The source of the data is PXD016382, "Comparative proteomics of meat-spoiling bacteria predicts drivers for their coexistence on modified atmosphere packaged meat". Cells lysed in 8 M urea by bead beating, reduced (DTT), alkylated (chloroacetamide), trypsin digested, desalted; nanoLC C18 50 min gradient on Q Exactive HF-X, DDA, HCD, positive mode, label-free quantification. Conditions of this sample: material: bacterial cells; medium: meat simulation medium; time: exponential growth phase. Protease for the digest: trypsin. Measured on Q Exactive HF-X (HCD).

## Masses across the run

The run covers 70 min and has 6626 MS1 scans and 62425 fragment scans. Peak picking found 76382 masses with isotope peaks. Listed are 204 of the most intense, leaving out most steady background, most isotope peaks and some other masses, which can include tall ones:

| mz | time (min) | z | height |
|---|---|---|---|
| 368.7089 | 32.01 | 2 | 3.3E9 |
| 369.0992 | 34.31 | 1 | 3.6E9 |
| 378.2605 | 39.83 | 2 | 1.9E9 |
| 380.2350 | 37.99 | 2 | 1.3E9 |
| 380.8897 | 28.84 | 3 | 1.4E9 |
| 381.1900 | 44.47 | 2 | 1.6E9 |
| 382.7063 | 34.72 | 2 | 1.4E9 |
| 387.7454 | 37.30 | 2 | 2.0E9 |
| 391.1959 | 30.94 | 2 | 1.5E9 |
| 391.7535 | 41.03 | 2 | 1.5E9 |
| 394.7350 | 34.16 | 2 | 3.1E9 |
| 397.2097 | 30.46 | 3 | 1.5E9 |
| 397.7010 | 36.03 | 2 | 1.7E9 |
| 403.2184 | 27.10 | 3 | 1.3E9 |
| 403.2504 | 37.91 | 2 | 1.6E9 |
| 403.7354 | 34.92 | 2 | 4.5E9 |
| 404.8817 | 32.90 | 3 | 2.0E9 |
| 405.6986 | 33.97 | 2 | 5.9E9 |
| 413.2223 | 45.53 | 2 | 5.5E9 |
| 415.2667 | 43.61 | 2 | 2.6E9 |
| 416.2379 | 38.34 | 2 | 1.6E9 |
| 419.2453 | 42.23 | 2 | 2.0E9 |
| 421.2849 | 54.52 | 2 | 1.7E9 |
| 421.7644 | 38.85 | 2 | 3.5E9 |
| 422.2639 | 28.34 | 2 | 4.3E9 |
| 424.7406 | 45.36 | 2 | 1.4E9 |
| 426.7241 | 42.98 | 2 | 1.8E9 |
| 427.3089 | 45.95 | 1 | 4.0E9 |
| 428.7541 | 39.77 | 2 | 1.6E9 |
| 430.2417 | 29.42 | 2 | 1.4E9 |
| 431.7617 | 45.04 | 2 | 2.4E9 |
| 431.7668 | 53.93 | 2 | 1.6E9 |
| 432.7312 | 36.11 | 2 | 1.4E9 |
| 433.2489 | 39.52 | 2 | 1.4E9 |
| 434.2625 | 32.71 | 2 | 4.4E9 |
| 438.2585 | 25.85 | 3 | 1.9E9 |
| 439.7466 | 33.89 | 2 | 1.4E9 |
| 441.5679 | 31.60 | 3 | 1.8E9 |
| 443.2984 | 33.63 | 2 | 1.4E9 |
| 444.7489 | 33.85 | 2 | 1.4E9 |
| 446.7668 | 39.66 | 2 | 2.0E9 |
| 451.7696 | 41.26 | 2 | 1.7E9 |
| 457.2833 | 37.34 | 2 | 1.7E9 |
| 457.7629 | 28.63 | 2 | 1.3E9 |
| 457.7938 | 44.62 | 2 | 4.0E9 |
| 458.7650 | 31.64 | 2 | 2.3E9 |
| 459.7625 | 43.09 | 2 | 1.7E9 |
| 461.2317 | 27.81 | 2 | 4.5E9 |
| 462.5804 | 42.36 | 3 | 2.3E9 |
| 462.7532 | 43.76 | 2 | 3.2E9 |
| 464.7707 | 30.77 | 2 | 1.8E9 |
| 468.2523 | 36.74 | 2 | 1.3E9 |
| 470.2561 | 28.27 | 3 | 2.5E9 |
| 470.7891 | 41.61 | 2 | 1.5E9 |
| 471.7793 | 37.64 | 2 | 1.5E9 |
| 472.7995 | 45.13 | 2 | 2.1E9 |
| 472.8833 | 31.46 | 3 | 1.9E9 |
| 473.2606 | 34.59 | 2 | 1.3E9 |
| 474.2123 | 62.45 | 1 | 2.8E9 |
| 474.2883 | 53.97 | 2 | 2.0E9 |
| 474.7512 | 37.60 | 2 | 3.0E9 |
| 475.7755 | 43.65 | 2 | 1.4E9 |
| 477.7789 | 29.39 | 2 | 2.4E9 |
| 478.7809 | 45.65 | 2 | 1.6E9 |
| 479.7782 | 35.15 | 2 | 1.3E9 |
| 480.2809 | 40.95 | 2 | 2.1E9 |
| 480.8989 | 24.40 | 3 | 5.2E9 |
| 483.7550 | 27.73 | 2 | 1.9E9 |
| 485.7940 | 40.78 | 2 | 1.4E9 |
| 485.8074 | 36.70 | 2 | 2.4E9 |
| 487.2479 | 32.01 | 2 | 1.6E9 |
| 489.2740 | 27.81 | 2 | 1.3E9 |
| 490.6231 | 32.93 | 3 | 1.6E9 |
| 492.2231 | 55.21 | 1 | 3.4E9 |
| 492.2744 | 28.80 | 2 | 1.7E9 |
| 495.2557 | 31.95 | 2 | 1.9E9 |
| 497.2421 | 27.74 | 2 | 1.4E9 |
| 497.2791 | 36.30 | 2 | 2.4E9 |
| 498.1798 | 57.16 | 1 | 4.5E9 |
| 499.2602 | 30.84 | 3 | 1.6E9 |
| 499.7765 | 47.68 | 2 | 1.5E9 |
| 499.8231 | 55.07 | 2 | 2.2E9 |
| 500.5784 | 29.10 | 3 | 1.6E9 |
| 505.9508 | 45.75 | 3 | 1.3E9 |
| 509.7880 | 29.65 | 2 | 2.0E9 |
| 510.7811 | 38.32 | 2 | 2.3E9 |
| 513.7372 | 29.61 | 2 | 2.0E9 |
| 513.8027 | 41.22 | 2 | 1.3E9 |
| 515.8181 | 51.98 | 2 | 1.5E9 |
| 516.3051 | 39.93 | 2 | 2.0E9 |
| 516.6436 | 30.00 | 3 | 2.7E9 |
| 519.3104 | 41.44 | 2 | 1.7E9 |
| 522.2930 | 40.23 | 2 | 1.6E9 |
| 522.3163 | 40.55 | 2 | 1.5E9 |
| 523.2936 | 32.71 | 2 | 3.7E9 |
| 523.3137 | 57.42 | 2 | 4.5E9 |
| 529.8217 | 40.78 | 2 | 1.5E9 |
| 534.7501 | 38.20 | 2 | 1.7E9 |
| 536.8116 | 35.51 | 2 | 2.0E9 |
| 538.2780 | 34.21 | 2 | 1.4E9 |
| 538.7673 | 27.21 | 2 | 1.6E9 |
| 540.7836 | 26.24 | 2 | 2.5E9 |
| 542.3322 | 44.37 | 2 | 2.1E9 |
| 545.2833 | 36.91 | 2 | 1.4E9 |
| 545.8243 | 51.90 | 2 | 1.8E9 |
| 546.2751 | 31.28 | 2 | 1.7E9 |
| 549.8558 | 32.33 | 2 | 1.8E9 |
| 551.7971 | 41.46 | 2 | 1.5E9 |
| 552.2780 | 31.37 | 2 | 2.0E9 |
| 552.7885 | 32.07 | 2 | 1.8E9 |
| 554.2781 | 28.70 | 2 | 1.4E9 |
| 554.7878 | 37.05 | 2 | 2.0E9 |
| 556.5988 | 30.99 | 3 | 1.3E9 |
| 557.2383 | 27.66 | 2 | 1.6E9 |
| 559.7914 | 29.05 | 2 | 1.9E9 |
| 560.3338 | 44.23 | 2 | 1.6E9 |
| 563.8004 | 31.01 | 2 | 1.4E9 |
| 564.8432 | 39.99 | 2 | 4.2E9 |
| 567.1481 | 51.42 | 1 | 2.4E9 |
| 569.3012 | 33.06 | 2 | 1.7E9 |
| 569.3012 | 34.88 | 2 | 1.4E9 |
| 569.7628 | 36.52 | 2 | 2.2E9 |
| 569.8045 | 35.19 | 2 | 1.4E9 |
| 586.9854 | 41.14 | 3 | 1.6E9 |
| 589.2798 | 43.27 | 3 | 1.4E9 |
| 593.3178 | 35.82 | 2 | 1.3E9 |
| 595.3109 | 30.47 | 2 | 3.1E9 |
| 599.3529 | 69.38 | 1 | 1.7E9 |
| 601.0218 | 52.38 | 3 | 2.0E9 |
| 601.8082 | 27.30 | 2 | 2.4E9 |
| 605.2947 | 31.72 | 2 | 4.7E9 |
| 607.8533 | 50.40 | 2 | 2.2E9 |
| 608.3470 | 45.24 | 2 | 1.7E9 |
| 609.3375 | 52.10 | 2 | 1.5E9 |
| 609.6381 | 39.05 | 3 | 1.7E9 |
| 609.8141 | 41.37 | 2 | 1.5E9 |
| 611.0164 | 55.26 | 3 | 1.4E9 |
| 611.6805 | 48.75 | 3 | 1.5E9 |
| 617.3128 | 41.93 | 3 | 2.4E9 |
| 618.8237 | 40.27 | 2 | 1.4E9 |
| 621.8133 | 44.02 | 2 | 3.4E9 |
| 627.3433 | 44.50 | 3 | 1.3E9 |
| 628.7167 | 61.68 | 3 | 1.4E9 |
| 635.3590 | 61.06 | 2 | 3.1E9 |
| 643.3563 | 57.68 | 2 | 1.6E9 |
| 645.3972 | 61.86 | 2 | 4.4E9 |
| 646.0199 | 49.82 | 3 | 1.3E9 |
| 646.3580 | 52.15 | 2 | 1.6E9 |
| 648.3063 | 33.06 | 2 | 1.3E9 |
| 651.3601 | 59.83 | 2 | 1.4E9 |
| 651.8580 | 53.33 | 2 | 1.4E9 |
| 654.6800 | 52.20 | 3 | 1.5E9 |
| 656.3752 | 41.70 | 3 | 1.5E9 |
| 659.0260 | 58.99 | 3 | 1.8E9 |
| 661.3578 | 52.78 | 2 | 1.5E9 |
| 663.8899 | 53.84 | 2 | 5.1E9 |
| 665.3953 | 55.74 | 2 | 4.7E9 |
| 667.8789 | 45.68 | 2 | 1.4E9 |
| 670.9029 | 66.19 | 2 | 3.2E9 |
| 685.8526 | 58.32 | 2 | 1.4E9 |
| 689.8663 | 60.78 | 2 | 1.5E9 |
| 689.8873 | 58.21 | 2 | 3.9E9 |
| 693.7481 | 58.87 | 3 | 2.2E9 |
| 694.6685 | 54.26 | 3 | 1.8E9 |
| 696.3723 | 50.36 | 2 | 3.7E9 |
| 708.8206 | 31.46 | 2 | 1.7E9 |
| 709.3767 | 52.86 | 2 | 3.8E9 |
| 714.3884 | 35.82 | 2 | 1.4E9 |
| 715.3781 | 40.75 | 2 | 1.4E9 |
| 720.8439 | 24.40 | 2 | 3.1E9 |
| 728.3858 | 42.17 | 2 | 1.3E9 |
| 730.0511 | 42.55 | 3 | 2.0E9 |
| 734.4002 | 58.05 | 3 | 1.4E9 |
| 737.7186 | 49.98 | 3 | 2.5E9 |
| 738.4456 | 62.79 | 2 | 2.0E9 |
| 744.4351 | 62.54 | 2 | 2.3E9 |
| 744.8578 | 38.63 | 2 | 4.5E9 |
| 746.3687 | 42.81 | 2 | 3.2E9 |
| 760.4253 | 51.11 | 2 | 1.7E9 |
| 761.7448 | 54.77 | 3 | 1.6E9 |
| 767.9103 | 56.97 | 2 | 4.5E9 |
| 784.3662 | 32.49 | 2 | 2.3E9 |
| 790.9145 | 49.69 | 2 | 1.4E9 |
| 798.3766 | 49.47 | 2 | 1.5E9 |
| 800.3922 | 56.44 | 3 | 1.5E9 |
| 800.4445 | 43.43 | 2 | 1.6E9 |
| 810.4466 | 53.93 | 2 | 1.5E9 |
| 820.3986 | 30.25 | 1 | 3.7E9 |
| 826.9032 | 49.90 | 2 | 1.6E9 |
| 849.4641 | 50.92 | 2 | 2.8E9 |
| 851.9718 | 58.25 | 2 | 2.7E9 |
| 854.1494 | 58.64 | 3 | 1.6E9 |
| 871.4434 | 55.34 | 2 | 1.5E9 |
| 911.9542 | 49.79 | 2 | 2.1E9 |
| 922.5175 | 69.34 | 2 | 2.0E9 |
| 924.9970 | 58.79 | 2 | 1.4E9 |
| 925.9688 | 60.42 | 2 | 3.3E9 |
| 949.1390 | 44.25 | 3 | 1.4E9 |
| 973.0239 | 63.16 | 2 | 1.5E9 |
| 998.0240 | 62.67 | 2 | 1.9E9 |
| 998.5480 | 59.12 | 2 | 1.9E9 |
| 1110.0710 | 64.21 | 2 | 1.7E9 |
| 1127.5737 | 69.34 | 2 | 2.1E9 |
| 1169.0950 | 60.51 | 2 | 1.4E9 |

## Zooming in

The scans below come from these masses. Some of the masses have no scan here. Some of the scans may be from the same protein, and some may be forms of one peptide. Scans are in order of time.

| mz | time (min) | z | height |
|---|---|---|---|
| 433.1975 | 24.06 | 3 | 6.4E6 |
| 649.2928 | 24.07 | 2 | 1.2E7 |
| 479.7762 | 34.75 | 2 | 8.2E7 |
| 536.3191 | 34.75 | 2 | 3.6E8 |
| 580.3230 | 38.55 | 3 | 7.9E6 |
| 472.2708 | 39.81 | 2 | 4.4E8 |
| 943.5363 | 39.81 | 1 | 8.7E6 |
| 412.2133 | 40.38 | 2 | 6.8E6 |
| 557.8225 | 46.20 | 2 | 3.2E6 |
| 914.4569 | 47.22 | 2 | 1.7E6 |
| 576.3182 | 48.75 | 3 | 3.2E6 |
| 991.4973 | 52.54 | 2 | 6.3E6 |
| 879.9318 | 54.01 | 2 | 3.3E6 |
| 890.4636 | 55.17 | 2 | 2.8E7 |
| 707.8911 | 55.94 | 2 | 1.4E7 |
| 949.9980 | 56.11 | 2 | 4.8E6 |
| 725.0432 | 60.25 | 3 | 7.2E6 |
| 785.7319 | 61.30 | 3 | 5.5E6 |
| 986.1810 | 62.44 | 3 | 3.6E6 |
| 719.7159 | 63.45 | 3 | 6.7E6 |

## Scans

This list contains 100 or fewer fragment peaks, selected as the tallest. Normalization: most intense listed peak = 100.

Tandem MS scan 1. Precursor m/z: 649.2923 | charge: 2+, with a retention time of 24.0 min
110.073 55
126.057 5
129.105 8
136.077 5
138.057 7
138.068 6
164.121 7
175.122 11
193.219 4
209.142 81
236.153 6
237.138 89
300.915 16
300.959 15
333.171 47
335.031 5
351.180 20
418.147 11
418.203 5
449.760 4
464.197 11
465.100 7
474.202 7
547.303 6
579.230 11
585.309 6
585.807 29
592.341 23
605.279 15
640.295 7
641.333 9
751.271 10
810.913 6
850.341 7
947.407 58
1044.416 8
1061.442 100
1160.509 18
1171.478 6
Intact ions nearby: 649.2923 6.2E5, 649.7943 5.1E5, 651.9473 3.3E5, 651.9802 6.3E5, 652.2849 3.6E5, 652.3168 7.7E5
Peak annotations:
| m/z | ion |
|---|---|
| 175.122 | y1 |
| 464.197 | y3 |
| 579.230 | y4 |
| 751.271 | y6 |
| 850.341 | y7 |
| 947.407 | y8 |
| 474.202 | y8++ |
| 1061.442 | y9 |
| 1160.509 | y10 |
| 237.138 | b2 |
| 351.180 | b3 |
| 547.303 | b5 |
| 1044.416 | y9-NH3 |
| 333.171 | b3-H2O |
| 209.142 | a2 |
| 640.295 | p-H2O++ |
| 110.073 | immonium H |
Peptide: HVNPVGDDC[Carbamidomethyl]ER
Chance of being right: 99%
From: Magnesium-transporting ATPase, P-type 1 (mgtA, A0AAW9K3E9)

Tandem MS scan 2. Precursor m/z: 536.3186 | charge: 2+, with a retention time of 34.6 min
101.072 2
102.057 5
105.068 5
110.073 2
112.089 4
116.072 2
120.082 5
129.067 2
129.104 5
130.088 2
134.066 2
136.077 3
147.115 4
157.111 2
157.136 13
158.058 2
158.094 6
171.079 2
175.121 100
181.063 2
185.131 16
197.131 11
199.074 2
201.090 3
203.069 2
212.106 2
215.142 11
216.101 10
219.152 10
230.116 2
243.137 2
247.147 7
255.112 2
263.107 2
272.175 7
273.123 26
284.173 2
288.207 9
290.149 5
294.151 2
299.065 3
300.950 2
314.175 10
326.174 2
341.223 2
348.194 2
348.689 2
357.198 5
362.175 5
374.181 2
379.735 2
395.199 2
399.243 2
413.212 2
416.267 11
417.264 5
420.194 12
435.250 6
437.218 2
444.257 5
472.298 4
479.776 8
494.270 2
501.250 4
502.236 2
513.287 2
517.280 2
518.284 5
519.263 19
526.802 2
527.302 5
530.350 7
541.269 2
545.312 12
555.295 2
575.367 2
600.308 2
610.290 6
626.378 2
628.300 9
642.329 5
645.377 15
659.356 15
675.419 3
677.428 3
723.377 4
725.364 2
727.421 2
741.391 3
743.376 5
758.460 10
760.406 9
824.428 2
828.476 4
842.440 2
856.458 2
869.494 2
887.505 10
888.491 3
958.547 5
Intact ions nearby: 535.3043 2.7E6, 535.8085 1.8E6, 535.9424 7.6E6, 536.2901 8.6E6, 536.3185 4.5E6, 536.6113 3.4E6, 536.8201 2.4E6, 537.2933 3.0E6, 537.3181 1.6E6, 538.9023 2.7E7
Peak annotations:
| m/z | ion |
|---|---|
| 147.115 | y1 |
| 417.264 | y3 |
| 530.350 | y4 |
| 645.377 | y5 |
| 758.460 | y6 |
| 379.735 | y6++ |
| 887.505 | y7 |
| 444.257 | y7++ |
| 958.547 | y8 |
| 479.776 | y8++ |
| 185.131 | b2 |
| 314.175 | b3 |
| 129.104 | y1-H2O |
| 130.088 | y1-NH3 |
| 869.494 | y7-H2O |
| 435.250 | y7-H2O++ |
| 157.136 | a2 |
| 102.057 | immonium E |
| 112.089 | immonium R-NH3 |
Peptide: LAEIDINRK
Chance of being right: 99%
From: Large ribosomal subunit protein bL20 (rplT, A0AAW9K674)

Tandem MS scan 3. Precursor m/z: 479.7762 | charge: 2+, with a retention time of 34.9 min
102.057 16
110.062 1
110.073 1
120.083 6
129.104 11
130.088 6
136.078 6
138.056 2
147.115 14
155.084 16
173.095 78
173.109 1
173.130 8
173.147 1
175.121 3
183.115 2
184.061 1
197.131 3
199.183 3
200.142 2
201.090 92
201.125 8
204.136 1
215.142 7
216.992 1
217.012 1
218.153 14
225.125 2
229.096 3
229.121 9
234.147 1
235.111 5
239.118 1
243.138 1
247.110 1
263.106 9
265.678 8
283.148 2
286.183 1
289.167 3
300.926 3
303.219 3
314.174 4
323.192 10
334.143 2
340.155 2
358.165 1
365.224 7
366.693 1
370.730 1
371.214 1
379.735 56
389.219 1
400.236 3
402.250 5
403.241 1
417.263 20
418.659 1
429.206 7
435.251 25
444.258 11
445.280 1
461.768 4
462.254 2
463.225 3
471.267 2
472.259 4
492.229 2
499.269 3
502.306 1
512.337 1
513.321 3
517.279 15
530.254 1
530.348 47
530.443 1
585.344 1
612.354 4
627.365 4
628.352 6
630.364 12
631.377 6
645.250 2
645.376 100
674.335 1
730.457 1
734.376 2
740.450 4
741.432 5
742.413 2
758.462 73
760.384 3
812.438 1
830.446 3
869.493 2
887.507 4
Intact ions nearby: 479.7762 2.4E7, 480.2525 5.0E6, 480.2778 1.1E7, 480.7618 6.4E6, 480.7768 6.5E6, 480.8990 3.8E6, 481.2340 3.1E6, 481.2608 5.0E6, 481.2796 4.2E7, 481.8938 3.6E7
Relative to scan 2, the neutral mass is about 113.08 Da lighter. The two peak together, so the shorter may have broken off the longer in the ion source. Shared peaks include that scan's y1, y3, y4, y5, y6, y6++, y7 and y7++. Moved by the same mass: scan 2's b3 to 201.090 (b2 here).
Peak annotations:
| m/z | ion |
|---|---|
| 147.115 | y1 |
| 303.219 | y2 |
| 417.263 | y3 |
| 530.348 | y4 |
| 265.678 | y4++ |
| 645.376 | y5 |
| 323.192 | y5++ |
| 758.462 | y6 |
| 379.735 | y6++ |
| 887.507 | y7 |
| 444.258 | y7++ |
| 201.090 | b2 |
| 314.174 | b3 |
| 429.206 | b4 |
| 812.438 | b7 |
| 129.104 | y1-H2O |
| 130.088 | y1-NH3 |
| 400.236 | y3-NH3 |
| 512.337 | y4-H2O |
| 513.321 | y4-NH3 |
| 627.365 | y5-H2O |
| 628.352 | y5-NH3 |
| 740.450 | y6-H2O |
| 741.432 | y6-NH3 |
| 370.730 | y6-H2O++ |
| 869.493 | y7-H2O |
| 435.251 | y7-H2O++ |
| 173.095 | a2 |
| 286.183 | a3 |
| 471.267 | p-NH3++ |
| 201.125 | ID-CO internal |
| 215.142 | EI-CO internal |
| 225.125 | EI-H2O internal |
| 229.121 | ID internal |
| 243.138 | EI internal |
| 340.155 | EID-H2O internal |
| 358.165 | EID internal |
| 499.269 | DINR internal |
| 102.057 | immonium E |
Peptide: AEIDINRK
Chance of being right: 99%
From: Large ribosomal subunit protein bL20 (rplT, A0AAW9K674)

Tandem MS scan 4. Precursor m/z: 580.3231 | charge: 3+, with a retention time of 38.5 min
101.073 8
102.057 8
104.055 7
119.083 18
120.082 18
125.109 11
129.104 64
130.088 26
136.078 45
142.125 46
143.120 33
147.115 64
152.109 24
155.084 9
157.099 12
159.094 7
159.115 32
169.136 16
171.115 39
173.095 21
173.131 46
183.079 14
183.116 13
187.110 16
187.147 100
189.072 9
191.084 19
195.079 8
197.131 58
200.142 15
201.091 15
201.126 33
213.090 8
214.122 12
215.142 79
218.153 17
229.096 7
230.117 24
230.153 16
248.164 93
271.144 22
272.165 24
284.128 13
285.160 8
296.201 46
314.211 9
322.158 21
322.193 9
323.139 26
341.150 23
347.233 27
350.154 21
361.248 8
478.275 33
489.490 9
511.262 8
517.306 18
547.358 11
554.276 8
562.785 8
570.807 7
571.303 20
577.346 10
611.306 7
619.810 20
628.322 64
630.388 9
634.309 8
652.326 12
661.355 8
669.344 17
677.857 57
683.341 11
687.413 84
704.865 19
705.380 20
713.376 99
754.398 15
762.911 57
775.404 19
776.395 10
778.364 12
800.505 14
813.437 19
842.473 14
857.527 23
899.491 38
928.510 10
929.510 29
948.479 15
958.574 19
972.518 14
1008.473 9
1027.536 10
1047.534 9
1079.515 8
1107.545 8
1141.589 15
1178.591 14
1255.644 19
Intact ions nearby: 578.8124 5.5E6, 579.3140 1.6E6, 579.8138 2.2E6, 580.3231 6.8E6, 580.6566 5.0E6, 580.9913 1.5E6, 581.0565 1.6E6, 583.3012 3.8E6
Peak annotations:
| m/z | ion |
|---|---|
| 147.115 | y1 |
| 248.164 | y2 |
| 347.233 | y3 |
| 478.275 | y4 |
| 577.346 | y5 |
| 842.473 | y7 |
| 899.491 | y8 |
| 1141.589 | y10 |
| 571.303 | y10++ |
| 1255.644 | y11 |
| 628.322 | y11++ |
| 677.857 | y12++ |
| 713.376 | y13++ |
| 762.911 | y14++ |
| 813.437 | y15++ |
| 215.142 | b2 |
| 314.211 | b3 |
| 129.104 | y1-H2O |
| 130.088 | y1-NH3 |
| 230.153 | y2-H2O |
| 562.785 | y10-NH3++ |
| 619.810 | y11-NH3++ |
| 669.344 | y12-NH3++ |
| 704.865 | y13-NH3++ |
| 754.398 | y14-NH3++ |
| 197.131 | b2-H2O |
| 296.201 | b3-H2O |
| 187.147 | a2 |
| 143.120 | VA-CO internal |
| 171.115 | VA internal |
| 173.131 | TV-CO internal |
| 183.116 | TV-H2O internal |
| 201.126 | TV internal |
| 214.122 | VN internal |
| 229.096 | NN internal |
| 272.165 | TVA internal |
| 285.160 | AVN internal |
| 101.073 | immonium Q |
| 104.055 | immonium M |
Peptide: LTVAVNNQGHQVMVTK
Chance of being right: 99%
From: Magnesium-transporting ATPase, P-type 1 (mgtA, A0AAW9K3E9)

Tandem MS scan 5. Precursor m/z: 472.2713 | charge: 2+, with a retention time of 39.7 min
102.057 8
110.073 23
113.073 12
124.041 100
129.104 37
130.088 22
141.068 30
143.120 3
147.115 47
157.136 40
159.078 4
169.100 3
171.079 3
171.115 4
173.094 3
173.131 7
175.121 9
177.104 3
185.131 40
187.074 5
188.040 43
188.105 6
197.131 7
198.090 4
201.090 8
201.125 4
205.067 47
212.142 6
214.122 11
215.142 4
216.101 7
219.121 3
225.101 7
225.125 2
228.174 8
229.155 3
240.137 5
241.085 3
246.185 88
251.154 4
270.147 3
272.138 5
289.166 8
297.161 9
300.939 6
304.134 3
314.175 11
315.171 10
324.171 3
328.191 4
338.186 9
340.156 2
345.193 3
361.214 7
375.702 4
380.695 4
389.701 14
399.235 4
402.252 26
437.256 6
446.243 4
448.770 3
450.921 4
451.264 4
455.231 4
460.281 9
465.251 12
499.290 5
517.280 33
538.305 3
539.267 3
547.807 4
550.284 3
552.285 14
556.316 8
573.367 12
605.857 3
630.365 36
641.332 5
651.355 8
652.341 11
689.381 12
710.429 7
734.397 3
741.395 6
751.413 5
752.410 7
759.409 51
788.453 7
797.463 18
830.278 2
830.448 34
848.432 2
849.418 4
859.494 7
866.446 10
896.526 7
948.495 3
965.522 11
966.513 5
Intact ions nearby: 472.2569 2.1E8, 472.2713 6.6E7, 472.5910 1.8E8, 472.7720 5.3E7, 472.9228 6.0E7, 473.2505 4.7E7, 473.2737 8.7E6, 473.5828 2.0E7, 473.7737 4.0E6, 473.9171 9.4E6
Compared with scan 2, this peptide measures about 128.09 Da lighter. The peaks in common include that scan's b2 and b3. Shifted by that mass: scan 2's y3 to 289.166 (y2 here), y4 to 402.252 (y3 here), y5 to 517.280 (y4 here), y6 to 630.365 (y5 here), y7 to 759.409 (y6 here).
Peak annotations:
| m/z | ion |
|---|---|
| 175.121 | y1 |
| 289.166 | y2 |
| 402.252 | y3 |
| 517.280 | y4 |
| 630.365 | y5 |
| 759.409 | y6 |
| 830.448 | y7 |
| 185.131 | b2 |
| 314.175 | b3 |
| 272.138 | y2-NH3 |
| 741.395 | y6-H2O |
| 751.413 | b7-H2O |
| 157.136 | a2 |
| 102.057 | immonium E |
Peptide: LAEIDINR
Chance of being right: 99%
From: Large ribosomal subunit protein bL20 (rplT, A0AAW9K674)
Likely co-fragmented peptide: GM[Oxidation]VNTVSHLVDVK, charge 3, m/z 472.26; its peaks: y1 147.115, b2 205.067, y2 246.185, y3 361.214, y4 460.281, y5 573.367, y6 710.429, y7 797.463, y8 896.526

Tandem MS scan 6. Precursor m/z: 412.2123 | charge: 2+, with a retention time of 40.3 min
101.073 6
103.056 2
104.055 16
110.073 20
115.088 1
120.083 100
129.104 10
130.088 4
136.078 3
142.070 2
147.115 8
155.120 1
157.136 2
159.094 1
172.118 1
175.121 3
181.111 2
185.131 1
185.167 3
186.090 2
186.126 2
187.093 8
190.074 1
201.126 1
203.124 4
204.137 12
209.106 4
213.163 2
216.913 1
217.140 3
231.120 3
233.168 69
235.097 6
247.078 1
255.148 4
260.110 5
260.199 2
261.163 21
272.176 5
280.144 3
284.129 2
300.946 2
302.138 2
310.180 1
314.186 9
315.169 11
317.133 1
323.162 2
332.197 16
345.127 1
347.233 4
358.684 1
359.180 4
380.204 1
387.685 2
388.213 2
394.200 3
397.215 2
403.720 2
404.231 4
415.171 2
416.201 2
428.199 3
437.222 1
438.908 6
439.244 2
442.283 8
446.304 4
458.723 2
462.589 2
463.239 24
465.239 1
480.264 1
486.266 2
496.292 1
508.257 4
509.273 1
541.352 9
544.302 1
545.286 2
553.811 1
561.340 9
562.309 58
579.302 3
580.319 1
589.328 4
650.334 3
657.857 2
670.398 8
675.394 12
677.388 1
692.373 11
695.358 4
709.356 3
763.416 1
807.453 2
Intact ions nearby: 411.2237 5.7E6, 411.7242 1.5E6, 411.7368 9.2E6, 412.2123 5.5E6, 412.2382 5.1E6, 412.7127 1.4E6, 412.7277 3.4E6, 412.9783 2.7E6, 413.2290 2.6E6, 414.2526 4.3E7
Peak annotations:
| m/z | ion |
|---|---|
| 147.115 | y1 |
| 260.199 | y2 |
| 347.233 | y3 |
| 446.304 | y4 |
| 692.373 | y6 |
| 129.104 | y1-H2O |
| 130.088 | y1-NH3 |
| 544.302 | y5-NH3 |
| 235.097 | a2 |
| 104.055 | immonium M |
Peptide: MMDVSIK
Chance of being right: 90%
From: Magnesium-transporting ATPase, P-type 1 (mgtA, A0AAW9K3E9)

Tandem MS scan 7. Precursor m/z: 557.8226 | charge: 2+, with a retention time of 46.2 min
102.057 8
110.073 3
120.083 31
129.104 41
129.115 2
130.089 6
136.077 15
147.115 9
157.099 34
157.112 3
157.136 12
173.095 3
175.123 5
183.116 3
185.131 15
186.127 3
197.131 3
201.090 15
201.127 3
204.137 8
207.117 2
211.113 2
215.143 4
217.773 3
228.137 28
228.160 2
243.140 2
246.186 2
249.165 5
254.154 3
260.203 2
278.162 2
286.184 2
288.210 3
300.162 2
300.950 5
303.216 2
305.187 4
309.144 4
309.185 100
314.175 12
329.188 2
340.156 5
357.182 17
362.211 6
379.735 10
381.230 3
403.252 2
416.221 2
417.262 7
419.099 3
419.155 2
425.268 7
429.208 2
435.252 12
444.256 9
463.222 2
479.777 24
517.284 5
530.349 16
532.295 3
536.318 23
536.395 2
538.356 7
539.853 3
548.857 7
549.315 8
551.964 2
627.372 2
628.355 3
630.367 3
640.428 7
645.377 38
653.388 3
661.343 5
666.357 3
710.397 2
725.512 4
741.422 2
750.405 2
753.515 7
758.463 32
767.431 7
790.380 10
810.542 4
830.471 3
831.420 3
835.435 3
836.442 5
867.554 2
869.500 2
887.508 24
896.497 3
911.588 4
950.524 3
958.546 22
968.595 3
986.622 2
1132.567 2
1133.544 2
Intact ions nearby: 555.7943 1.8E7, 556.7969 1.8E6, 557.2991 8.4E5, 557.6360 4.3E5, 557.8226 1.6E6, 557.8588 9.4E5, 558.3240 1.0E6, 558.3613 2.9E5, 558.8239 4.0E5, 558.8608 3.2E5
Compared with scan 2, this peptide measures about 43.01 Da heavier. The peaks in common include that scan's y4, y5, y6, y6++, y7, y7++, y8 and y8++. Moved by the same mass: scan 2's b2 to 228.137, b3 to 357.182.
Peak annotations:
| m/z | ion |
|---|---|
| 147.115 | y1 |
| 303.216 | y2 |
| 417.262 | y3 |
| 530.349 | y4 |
| 645.377 | y5 |
| 758.463 | y6 |
| 379.735 | y6++ |
| 887.508 | y7 |
| 444.256 | y7++ |
| 958.546 | y8 |
| 479.777 | y8++ |
| 157.099 | b1 |
| 228.137 | b2 |
| 357.182 | b3 |
| 130.089 | y1-NH3 |
| 627.372 | y5-H2O |
| 628.355 | y5-NH3 |
| 869.500 | y7-H2O |
| 435.252 | y7-H2O++ |
| 950.524 | b8-H2O |
| 129.104 | a1 |
| 329.188 | a3 |
| 549.315 | p-NH3++ |
| 173.095 | AE-CO internal |
| 201.090 | AE internal |
| 215.143 | EI-CO internal |
| 243.140 | EI internal |
| 314.175 | AEI internal |
| 429.208 | AEID internal |
| 102.057 | immonium E |
| 129.115 | immonium R |
Peptide: [Carbamyl]-LAEIDINRK
Chance of being right: 85%
From: Large ribosomal subunit protein bL20 (rplT, A0AAW9K674)

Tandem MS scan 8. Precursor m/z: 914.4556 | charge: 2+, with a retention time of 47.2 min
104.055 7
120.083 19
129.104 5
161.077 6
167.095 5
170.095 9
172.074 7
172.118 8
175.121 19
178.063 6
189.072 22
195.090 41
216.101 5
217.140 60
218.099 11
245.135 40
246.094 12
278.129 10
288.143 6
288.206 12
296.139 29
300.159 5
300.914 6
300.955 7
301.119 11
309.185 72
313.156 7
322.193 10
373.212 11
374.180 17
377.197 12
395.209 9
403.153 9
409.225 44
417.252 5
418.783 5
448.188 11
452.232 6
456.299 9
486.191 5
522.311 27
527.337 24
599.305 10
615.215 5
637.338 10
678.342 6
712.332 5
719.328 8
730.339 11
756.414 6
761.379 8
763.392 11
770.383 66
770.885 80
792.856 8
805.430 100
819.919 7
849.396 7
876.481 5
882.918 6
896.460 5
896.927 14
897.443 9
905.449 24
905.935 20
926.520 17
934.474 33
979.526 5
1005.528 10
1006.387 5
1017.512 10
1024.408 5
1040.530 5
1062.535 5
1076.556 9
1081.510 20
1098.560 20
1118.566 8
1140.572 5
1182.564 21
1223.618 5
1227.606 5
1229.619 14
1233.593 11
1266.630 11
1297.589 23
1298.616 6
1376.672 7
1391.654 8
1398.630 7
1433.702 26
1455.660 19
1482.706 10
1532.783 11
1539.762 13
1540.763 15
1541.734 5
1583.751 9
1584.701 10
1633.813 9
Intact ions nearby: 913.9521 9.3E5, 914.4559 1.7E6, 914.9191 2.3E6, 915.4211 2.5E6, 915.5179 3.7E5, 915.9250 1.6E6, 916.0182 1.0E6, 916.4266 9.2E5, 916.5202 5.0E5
Peak annotations:
| m/z | ion |
|---|---|
| 175.121 | y1 |
| 288.206 | y2 |
| 456.299 | y4 |
| 527.337 | y5 |
| 756.414 | y7 |
| 926.520 | y9 |
| 1098.560 | y11 |
| 1229.619 | y12 |
| 1376.672 | y13 |
| 1433.702 | y14 |
| 1532.783 | y15 |
| 1633.813 | y16 |
| 195.090 | b2 |
| 296.139 | b3 |
| 395.209 | b4 |
| 452.232 | b5 |
| 599.305 | b6 |
| 730.339 | b7 |
| 278.129 | b3-H2O |
| 377.197 | b4-H2O |
| 712.332 | b7-H2O |
| 167.095 | a2 |
| 905.449 | p-H2O++ |
| 905.935 | p-NH3++ |
| 301.119 | NDA internal |
| 104.055 | immonium M |
| 120.083 | immonium F |
Peptide: GHTVGFMGDGINDAPALR
Chance of being right: 99%
From: Magnesium-transporting ATPase, P-type 1 (mgtA, A0AAW9K3E9)
Likely co-fragmented peptide: NMTGSDFAEITSTTPEK, charge 2, m/z 914.93; its peaks: b2 246.094, y3 373.212, y7 763.392, y8 876.481, y9 1005.528, y10 1076.556, y14 1482.706

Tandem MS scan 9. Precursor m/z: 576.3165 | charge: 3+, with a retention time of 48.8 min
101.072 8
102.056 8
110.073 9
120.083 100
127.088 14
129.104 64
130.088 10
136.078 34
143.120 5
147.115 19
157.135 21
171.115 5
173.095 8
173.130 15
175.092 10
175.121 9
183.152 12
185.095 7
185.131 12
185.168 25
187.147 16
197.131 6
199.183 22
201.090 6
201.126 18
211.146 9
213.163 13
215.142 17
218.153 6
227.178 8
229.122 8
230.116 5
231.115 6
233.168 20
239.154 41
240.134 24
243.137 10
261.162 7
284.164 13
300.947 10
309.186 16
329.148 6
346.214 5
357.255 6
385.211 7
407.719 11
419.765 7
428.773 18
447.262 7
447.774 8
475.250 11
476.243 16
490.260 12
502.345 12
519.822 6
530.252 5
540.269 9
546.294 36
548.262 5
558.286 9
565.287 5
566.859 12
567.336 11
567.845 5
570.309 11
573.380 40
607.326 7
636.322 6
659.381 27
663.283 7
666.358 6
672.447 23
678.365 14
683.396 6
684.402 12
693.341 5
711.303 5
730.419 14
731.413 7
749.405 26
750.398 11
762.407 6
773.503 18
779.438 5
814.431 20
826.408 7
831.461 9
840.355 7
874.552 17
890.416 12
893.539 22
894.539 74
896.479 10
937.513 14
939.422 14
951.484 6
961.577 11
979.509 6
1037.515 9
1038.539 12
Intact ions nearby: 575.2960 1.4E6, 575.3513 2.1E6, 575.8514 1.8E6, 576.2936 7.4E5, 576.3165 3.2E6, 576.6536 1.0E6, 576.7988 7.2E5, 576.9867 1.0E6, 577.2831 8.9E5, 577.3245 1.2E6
Peak annotations:
| m/z | ion |
|---|---|
| 147.115 | y1 |
| 218.153 | y2 |
| 346.214 | y3 |
| 475.250 | y4 |
| 546.294 | y5 |
| 659.381 | y6 |
| 730.419 | y7 |
| 831.461 | y8 |
| 185.131 | b2 |
| 607.326 | b6 |
| 678.365 | b7 |
| 749.405 | b8 |
| 896.479 | b9 |
| 129.104 | y1-H2O |
| 130.088 | y1-NH3 |
| 201.126 | y2-NH3 |
| 814.431 | y8-NH3 |
| 407.719 | y8-NH3++ |
| 979.509 | b10-H2O |
| 490.260 | b10-H2O++ |
| 157.135 | a2 |
| 570.309 | p-H2O+++ |
| 329.148 | AEQ internal |
| 385.211 | ALAE internal |
| 101.072 | immonium Q |
| 102.056 | immonium E |
| 110.073 | immonium H |
| 120.083 | immonium F |
Peptide: IAVHDAAAFTALAEQAK
Chance of being right: 99%
From: Large ribosomal subunit protein bL20 (rplT, A0AAW9K674)

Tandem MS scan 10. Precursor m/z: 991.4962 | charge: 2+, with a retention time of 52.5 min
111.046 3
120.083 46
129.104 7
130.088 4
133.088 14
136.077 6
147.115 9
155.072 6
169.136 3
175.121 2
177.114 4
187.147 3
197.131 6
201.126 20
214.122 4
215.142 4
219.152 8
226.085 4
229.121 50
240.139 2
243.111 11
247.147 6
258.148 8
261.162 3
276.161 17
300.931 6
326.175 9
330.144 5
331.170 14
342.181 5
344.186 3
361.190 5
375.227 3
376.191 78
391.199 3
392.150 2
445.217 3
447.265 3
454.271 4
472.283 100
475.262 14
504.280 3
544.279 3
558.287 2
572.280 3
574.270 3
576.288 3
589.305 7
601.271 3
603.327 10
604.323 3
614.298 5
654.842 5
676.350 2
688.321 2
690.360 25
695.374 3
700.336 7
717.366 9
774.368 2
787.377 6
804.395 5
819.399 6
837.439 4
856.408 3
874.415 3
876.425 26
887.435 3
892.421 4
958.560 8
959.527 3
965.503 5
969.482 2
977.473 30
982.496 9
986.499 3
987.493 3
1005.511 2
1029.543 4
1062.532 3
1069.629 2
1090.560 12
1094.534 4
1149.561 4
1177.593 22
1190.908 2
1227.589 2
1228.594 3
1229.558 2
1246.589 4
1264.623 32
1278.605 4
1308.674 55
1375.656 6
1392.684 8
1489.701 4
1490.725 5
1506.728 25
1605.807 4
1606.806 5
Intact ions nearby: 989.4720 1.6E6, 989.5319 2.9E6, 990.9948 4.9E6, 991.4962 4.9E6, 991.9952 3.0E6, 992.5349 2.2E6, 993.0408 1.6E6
Peak annotations:
| m/z | ion |
|---|---|
| 147.115 | y1 |
| 276.161 | y2 |
| 375.227 | y3 |
| 472.283 | y4 |
| 603.327 | y5 |
| 690.360 | y6 |
| 819.399 | y7 |
| 876.425 | y8 |
| 977.473 | y9 |
| 1090.560 | y10 |
| 1177.593 | y11 |
| 1264.623 | y12 |
| 1392.684 | y13 |
| 1506.728 | y14 |
| 1605.807 | y15 |
| 229.121 | b2 |
| 376.191 | b3 |
| 475.262 | b4 |
| 589.305 | b5 |
| 717.366 | b6 |
| 804.395 | b7 |
| 129.104 | y1-H2O |
| 130.088 | y1-NH3 |
| 258.148 | y2-H2O |
| 454.271 | y4-H2O |
| 1375.656 | y13-NH3 |
| 1489.701 | y14-NH3 |
| 572.280 | b5-NH3 |
| 700.336 | b6-NH3 |
| 787.377 | b7-NH3 |
| 874.415 | b8-NH3 |
| 986.499 | b9-H2O |
| 987.493 | b9-NH3 |
| 201.126 | a2 |
| 447.265 | a4 |
| 169.136 | PV-CO internal |
| 187.147 | LT-CO internal |
| 197.131 | PV internal |
| 214.122 | VN internal |
| 215.142 | LT internal |
| 219.152 | FV-CO internal |
| 243.111 | NQ internal |
| 247.147 | FV internal |
| 261.162 | LF internal |
| 326.175 | PVE internal |
| 330.144 | NQS internal |
| 342.181 | VNQ internal |
| 361.190 | FVN internal |
| 120.083 | immonium F |
| 1606.806 | y15 iso1 |
Peptide: DLFVNQSSLTGESMPVEK selected as M+1
Chance of being right: 99%
From: Magnesium-transporting ATPase, P-type 1 (mgtA, A0AAW9K3E9)

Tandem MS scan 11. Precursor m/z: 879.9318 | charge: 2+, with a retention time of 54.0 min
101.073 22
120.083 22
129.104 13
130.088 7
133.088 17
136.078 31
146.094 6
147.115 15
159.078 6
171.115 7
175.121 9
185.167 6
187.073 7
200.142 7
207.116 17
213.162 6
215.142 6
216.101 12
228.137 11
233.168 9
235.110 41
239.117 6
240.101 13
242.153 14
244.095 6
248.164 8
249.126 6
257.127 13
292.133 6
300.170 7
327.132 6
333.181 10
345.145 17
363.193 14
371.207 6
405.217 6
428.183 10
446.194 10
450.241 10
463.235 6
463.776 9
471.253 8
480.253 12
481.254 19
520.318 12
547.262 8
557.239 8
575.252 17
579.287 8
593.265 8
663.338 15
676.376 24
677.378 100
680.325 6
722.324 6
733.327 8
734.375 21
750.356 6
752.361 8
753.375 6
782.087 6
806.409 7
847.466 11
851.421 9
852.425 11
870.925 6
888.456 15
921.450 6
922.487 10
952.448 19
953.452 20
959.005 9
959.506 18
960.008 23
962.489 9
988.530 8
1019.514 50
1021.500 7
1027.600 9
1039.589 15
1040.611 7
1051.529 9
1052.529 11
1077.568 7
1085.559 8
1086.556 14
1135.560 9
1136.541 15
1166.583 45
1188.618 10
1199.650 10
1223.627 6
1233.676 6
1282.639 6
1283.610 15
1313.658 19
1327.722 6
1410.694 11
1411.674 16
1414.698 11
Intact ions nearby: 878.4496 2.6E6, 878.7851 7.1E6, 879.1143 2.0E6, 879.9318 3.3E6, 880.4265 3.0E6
Peak annotations:
| m/z | ion |
|---|---|
| 147.115 | y1 |
| 363.193 | y3 |
| 663.338 | y6 |
| 734.375 | y7 |
| 847.466 | y8 |
| 962.489 | y9 |
| 1019.514 | y10 |
| 1166.583 | y11 |
| 1313.658 | y12 |
| 1414.698 | y13 |
| 159.078 | b2 |
| 216.101 | b3 |
| 345.145 | b4 |
| 446.194 | b5 |
| 593.265 | b6 |
| 129.104 | y1-H2O |
| 130.088 | y1-NH3 |
| 327.132 | b4-H2O |
| 428.183 | b5-H2O |
| 575.252 | b6-H2O |
| 722.324 | b7-H2O |
| 870.925 | p-H2O++ |
| 244.095 | GGE internal |
| 120.083 | immonium F |
Peptide: TGGETFFGDIASNVSEK
Chance of being right: 90%
From: Magnesium-transporting ATPase, P-type 1 (mgtA, A0AAW9K3E9)
Likely co-fragmented peptide: FLQPHEVAYLQQQVTTADEM[Oxidation]LR, charge 3, m/z 878.45; its peaks: y1 175.121, y6 750.356, b8 922.487, y8 952.448, y9 1051.529, b9 1085.559

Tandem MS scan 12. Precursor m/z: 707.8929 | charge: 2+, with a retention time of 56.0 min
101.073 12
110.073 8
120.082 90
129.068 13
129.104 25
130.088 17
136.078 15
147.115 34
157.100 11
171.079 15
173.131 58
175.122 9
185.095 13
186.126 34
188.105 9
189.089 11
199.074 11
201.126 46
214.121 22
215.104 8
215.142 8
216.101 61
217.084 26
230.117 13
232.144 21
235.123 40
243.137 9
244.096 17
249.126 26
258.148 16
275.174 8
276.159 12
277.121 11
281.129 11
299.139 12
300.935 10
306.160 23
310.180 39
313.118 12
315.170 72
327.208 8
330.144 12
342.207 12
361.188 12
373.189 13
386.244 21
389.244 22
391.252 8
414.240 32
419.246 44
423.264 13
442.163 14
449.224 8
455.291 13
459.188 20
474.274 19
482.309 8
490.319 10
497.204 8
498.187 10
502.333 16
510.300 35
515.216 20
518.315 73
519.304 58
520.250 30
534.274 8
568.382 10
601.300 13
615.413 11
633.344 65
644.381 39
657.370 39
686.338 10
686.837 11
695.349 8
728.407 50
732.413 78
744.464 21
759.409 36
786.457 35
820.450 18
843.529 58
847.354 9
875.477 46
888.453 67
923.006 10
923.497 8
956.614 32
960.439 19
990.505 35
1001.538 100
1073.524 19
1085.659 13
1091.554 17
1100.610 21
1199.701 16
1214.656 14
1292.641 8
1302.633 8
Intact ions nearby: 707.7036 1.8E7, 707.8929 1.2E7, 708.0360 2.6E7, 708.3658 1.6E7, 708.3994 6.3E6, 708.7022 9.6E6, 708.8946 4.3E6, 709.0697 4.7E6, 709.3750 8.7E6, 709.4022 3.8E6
Peak annotations:
| m/z | ion |
|---|---|
| 175.122 | y1 |
| 232.144 | y2 |
| 361.188 | y3 |
| 474.274 | y4 |
| 644.381 | y6 |
| 759.409 | y7 |
| 888.453 | y8 |
| 1001.538 | y9 |
| 1100.610 | y10 |
| 1214.656 | y11 |
| 201.126 | b2 |
| 315.170 | b3 |
| 414.240 | b4 |
| 510.300 | b5-NH3 |
| 923.497 | b9-H2O |
| 173.131 | a2 |
| 386.244 | a4 |
| 327.208 | LNV internal |
| 342.207 | VLE internal |
Peptide: SLNVLEDGILEGR
Chance of being right: 99%
From: Magnesium-transporting ATPase, P-type 1 (mgtA, A0AAW9K3E9)

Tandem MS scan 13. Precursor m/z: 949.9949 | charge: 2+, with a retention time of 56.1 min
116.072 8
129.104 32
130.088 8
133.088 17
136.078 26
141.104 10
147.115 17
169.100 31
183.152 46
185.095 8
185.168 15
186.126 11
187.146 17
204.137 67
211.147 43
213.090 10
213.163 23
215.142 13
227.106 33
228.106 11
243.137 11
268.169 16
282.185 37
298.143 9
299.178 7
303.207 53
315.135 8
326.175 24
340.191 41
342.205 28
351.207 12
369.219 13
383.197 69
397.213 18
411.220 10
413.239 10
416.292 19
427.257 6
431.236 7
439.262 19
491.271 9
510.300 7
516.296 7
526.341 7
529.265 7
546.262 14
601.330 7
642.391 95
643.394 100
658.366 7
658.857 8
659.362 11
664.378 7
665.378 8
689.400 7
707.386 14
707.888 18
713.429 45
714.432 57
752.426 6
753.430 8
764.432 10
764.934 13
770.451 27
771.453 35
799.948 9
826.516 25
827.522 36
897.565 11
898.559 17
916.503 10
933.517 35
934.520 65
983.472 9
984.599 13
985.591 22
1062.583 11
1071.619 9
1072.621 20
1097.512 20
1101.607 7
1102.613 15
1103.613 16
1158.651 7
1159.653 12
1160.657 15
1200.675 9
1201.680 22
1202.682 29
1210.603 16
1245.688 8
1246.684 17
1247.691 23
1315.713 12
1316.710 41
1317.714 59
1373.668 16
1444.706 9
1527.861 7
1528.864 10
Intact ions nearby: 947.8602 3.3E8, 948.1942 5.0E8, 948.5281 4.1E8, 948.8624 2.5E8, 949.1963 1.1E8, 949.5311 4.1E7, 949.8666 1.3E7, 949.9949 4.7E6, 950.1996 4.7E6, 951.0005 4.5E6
Peak annotations:
| m/z | ion |
|---|---|
| 147.115 | y1 |
| 491.271 | y4 |
| 983.472 | y8 |
| 1097.512 | y9 |
| 1210.603 | y10 |
| 1373.668 | y11 |
| 1444.706 | y12 |
| 213.163 | b2 |
| 342.205 | b3 |
| 689.400 | b6 |
| 129.104 | y1-H2O |
| 130.088 | y1-NH3 |
| 185.168 | a2 |
| 136.078 | immonium Y |
Peptide: VLELAYLNSNYQTGWK
Chance of being right: 85%
From: Magnesium-transporting ATPase, P-type 1 (mgtA, A0AAW9K3E9)

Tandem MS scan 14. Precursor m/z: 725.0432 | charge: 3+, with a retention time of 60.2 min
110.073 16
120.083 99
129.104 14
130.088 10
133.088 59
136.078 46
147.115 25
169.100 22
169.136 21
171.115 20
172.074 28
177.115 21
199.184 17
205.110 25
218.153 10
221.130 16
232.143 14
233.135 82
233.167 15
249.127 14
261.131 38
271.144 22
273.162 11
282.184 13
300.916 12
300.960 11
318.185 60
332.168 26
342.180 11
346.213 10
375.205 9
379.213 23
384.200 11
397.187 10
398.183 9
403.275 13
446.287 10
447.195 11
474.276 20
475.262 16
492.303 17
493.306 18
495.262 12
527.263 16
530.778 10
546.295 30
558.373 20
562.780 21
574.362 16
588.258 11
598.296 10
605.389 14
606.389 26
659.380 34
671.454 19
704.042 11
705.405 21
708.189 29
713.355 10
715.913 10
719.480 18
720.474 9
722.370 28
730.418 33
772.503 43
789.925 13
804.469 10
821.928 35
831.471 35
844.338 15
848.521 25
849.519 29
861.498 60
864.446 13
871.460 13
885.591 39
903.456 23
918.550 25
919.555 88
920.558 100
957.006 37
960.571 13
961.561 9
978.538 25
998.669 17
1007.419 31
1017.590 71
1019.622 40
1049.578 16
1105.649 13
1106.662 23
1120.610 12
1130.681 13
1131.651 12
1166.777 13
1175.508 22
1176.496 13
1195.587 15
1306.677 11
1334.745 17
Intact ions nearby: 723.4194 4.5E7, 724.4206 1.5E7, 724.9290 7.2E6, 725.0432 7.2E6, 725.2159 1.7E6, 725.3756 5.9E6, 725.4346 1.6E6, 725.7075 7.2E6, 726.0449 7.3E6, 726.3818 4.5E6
Compared with scan 9, the neutral mass is about 446.18 Da heavier. Recurring here: that scan's y1, y2, y3, y4, y5, y6, y7 and y8. Moved by the same mass: that scan's b8 to 1195.587 (b12 here).
Peak annotations:
| m/z | ion |
|---|---|
| 147.115 | y1 |
| 218.153 | y2 |
| 346.213 | y3 |
| 475.262 | y4 |
| 546.295 | y5 |
| 659.380 | y6 |
| 730.418 | y7 |
| 831.471 | y8 |
| 978.538 | y9 |
| 1049.578 | y10 |
| 1120.610 | y11 |
| 1306.677 | y13 |
| 722.370 | y14++ |
| 957.006 | y19++ |
| 261.131 | b2 |
| 332.168 | b3 |
| 447.195 | b4 |
| 527.263 | b10++ |
| 562.780 | b11++ |
| 1195.587 | b12 |
| 598.296 | b12++ |
| 129.104 | y1-H2O |
| 130.088 | y1-NH3 |
| 713.355 | b14-H2O++ |
| 233.135 | a2 |
| 110.073 | immonium H |
| 120.083 | immonium F |
Peptide: M[Oxidation]LADIAVHDAAAFTALAEQAK
Chance of being right: 90%
From: Large ribosomal subunit protein bL20 (rplT, A0AAW9K674)
Likely co-fragmented peptide: FVHNDAC[Carbamidomethyl]YPAIITIGQLIK, charge 3, m/z 725.07; its peaks: y6 671.454, y7 772.503, y8 885.591, y9 998.669, b8 1007.419, b10 1175.508

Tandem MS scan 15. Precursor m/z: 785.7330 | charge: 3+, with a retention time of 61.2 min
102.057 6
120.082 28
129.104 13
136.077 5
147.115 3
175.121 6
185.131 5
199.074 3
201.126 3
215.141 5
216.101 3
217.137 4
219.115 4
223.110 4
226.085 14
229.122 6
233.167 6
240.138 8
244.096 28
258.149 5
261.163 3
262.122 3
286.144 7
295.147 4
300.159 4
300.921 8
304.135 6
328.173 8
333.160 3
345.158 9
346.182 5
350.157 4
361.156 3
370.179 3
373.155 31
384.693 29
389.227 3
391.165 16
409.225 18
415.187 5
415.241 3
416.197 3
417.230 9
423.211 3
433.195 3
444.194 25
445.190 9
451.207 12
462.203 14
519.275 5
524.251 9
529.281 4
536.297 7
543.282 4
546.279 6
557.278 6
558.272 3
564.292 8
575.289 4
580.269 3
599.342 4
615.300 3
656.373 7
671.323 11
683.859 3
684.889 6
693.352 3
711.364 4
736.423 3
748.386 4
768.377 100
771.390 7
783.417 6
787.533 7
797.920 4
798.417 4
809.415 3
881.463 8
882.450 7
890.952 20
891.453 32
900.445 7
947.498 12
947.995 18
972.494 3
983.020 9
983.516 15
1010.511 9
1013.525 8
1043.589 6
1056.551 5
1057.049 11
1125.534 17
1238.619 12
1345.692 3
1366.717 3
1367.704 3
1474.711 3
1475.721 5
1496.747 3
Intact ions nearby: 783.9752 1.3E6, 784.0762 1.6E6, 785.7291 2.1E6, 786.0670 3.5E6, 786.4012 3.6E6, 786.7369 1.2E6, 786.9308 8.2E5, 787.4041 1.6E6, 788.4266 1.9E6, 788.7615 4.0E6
Peak annotations:
| m/z | ion |
|---|---|
| 175.121 | y1 |
| 409.225 | y3 |
| 524.251 | y4 |
| 671.323 | y5 |
| 768.377 | y6 |
| 384.693 | y6++ |
| 881.463 | y7 |
| 1010.511 | y8 |
| 1125.534 | y9 |
| 1238.619 | y10 |
| 1366.717 | y11 |
| 683.859 | y11++ |
| 748.386 | y12++ |
| 797.920 | y13++ |
| 890.952 | y15++ |
| 947.498 | y16++ |
| 983.020 | y17++ |
| 1056.551 | y18++ |
| 244.096 | b2 |
| 391.165 | b3 |
| 462.203 | b4 |
| 575.289 | b5 |
| 1345.692 | b12 |
| 1474.711 | b13 |
| 226.085 | b2-H2O |
| 373.155 | b3-H2O |
| 444.194 | b4-H2O |
| 557.278 | b5-H2O |
| 102.057 | a1 |
| 216.101 | a2 |
| 185.131 | AI internal |
| 201.126 | EV-CO internal |
| 219.115 | FA internal |
| 229.122 | EV internal |
| 240.138 | EK-H2O internal |
| 258.149 | EK internal |
| 262.122 | NF internal |
| 286.144 | GEV internal |
| 300.159 | IGE internal |
| 333.160 | NFA internal |
| 415.187 | GEVE internal |
| 120.082 | immonium F |
| 798.417 | y13++ iso1 |
| 891.453 | y15++ iso1 |
| 947.995 | y16++ iso1 |
| 983.516 | y17++ iso1 |
| 1057.049 | y18++ iso1 |
| 1475.721 | b13 iso1 |
Peptide: ENFAIGEVEKIDEIPFDFSR
Chance of being right: 99%
From: Magnesium-transporting ATPase, P-type 1 (mgtA, A0AAW9K3E9)

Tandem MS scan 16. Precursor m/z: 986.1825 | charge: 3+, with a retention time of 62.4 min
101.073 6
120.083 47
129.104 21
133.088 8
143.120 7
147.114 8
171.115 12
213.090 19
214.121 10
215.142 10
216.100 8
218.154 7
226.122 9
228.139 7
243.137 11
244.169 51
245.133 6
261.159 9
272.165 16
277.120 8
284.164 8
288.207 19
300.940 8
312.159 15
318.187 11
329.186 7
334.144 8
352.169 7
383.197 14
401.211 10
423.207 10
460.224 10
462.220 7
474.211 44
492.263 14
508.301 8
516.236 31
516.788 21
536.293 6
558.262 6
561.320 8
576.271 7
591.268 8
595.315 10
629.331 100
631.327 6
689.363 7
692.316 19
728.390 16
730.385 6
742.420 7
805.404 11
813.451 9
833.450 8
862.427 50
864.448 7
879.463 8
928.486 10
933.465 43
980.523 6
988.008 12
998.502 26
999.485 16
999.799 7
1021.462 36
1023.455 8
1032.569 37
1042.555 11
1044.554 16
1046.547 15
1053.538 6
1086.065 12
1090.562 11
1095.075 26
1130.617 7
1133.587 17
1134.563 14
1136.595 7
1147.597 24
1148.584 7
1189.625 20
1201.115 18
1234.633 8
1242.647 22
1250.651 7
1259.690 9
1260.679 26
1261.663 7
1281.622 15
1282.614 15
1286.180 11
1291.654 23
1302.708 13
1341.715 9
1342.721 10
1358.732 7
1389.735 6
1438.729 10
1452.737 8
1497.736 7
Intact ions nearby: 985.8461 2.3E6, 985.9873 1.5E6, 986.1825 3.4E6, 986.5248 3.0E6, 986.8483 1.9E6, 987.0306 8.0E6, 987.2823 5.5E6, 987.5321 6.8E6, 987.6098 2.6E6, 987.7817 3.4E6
Peak annotations:
| m/z | ion |
|---|---|
| 147.114 | y1 |
| 218.154 | y2 |
| 462.220 | y4 |
| 591.268 | y5 |
| 692.316 | y6 |
| 805.404 | y7 |
| 862.427 | y8 |
| 933.465 | y9 |
| 1046.547 | y10 |
| 1133.587 | y11 |
| 1234.633 | y12 |
| 1291.654 | y13 |
| 1438.729 | y14 |
| 1090.562 | b9 |
| 1189.625 | b10 |
| 595.315 | b10++ |
| 1302.708 | b11 |
| 1389.735 | b12 |
| 129.104 | y1-H2O |
| 329.186 | y3-H2O |
| 423.207 | y8-NH3++ |
| 1053.538 | y20-H2O++ |
| 272.165 | SLA internal |
| 401.211 | GLTE internal |
| 101.073 | immonium Q |
| 120.083 | immonium F |
Peptide: KLGYLQEEEVLSQFGTSLAGLTEDEAK selected as M+1
Chance of being right: 98%
From: Magnesium-transporting ATPase, P-type 1 (mgtA, A0AAW9K3E9)

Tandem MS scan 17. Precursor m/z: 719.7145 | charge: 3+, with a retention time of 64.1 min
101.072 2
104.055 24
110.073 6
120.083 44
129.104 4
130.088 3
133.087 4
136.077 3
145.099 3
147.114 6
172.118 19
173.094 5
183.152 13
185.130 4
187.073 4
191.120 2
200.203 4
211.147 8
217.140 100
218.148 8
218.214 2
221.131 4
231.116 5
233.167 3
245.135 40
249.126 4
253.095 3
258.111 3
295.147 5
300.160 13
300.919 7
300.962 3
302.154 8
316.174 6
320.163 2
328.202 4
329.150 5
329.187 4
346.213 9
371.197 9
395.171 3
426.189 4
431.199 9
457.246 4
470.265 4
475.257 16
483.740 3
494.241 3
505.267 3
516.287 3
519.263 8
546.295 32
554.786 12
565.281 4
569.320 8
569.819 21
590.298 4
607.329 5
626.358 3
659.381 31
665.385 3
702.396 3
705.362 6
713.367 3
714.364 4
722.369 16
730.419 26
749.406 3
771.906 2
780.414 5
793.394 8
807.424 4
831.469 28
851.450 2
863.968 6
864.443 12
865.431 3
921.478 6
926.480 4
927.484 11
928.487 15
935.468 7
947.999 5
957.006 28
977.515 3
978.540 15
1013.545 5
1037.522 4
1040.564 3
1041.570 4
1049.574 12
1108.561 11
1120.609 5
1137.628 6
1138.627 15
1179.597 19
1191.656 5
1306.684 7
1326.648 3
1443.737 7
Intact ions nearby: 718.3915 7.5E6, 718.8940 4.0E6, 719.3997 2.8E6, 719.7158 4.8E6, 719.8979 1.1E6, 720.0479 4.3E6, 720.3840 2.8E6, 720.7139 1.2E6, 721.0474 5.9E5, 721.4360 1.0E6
Compared with scan 14, the neutral mass is about 15.99 Da lighter. Shared peaks include that scan's y7, y8, y9, y10, y11, y13, y14++ and y19++. Moved by the same mass, divided by the ion's charge: scan 14's b3 to 316.174, b4 to 431.199, b10++ to 519.263, b11++ to 554.786, b12 to 1179.597.
Peak annotations:
| m/z | ion |
|---|---|
| 147.114 | y1 |
| 218.148 | y2 |
| 346.213 | y3 |
| 475.257 | y4 |
| 546.295 | y5 |
| 659.381 | y6 |
| 730.419 | y7 |
| 831.469 | y8 |
| 978.540 | y9 |
| 1049.574 | y10 |
| 1120.609 | y11 |
| 1191.656 | y12 |
| 1306.684 | y13 |
| 1443.737 | y14 |
| 722.369 | y14++ |
| 771.906 | y15++ |
| 807.424 | y16++ |
| 863.968 | y17++ |
| 921.478 | y18++ |
| 957.006 | y19++ |
| 1013.545 | y20++ |
| 245.135 | b2 |
| 316.174 | b3 |
| 431.199 | b4 |
| 851.450 | b8 |
| 483.740 | b9++ |
| 1037.522 | b10 |
| 519.263 | b10++ |
| 1108.561 | b11 |
| 554.786 | b11++ |
| 1179.597 | b12 |
| 590.298 | b12++ |
| 1326.648 | b13 |
| 714.364 | b14++ |
| 129.104 | y1-H2O |
| 130.088 | y1-NH3 |
| 328.202 | y3-H2O |
| 329.187 | y3-NH3 |
| 457.246 | y4-H2O |
| 516.287 | y10-H2O++ |
| 713.367 | y14-H2O++ |
| 947.999 | y19-H2O++ |
| 705.362 | b14-H2O++ |
| 217.140 | a2 |
| 145.099 | TA-CO internal |
| 173.094 | TA internal |
| 185.130 | LA internal |
| 187.073 | AD internal |
| 221.131 | FT-CO internal |
| 231.116 | FT-H2O internal |
| 249.126 | FT internal |
| 253.095 | HD internal |
| 258.111 | EQ internal |
| 300.160 | LAD internal |
| 302.154 | AFT-H2O internal |
| 320.163 | AFT internal |
| 329.150 | AEQ internal |
| 371.197 | ADIA internal |
| 395.171 | HDAA internal |
| 101.072 | immonium Q |
| 104.055 | immonium M |
| 110.073 | immonium H |
| 120.083 | immonium F |
Peptide: MLADIAVHDAAAFTALAEQAK
Chance of being right: 99%
From: Large ribosomal subunit protein bL20 (rplT, A0AAW9K674)

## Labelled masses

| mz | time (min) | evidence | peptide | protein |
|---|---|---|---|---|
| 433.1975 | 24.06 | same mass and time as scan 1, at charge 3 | HVNPVGDDC[Carbamidomethyl]ER | mgtA |
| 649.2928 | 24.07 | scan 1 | HVNPVGDDC[Carbamidomethyl]ER | mgtA |
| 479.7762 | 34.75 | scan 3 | AEIDINRK | rplT |
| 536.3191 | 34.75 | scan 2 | LAEIDINRK | rplT |
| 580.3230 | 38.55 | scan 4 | LTVAVNNQGHQVMVTK | mgtA |
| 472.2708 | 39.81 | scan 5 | LAEIDINR | rplT |
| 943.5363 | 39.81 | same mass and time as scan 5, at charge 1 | LAEIDINR | rplT |
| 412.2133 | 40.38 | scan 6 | MMDVSIK | mgtA |
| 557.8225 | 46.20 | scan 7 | [Carbamyl]-LAEIDINRK | rplT |
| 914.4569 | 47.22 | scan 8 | GHTVGFMGDGINDAPALR | mgtA |
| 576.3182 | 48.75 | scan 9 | IAVHDAAAFTALAEQAK | rplT |
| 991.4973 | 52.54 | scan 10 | DLFVNQSSLTGESMPVEK selected as M+1 | mgtA |
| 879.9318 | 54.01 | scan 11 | TGGETFFGDIASNVSEK | mgtA |
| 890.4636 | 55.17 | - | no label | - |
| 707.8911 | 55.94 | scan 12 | SLNVLEDGILEGR | mgtA |
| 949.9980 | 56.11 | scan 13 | VLELAYLNSNYQTGWK | mgtA |
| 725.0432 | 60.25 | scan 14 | M[Oxidation]LADIAVHDAAAFTALAEQAK | rplT |
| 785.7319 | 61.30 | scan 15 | ENFAIGEVEKIDEIPFDFSR | mgtA |
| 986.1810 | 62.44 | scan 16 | KLGYLQEEEVLSQFGTSLAGLTEDEAK selected as M+1 | mgtA |
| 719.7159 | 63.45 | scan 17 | MLADIAVHDAAAFTALAEQAK | rplT |

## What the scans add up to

- Scans 1, 4, 6, 8, 10, 11, 12, 13, 15 and 16: 10 peptides of Magnesium-transporting ATPase, P-type 1 (mgtA, A0AAW9K3E9). These scans cover residues 22-48, 176-193, 233-249, 362-388, 404-423, 426-441, 471-477, 606-623 and 650-662 of its 872 residues.
- Scans 2, 3, 5, 7, 9, 14 and 17: 5 peptides of Large ribosomal subunit protein bL20 (rplT, A0AAW9K674). These scans cover residues 85-114 of its 119 residues.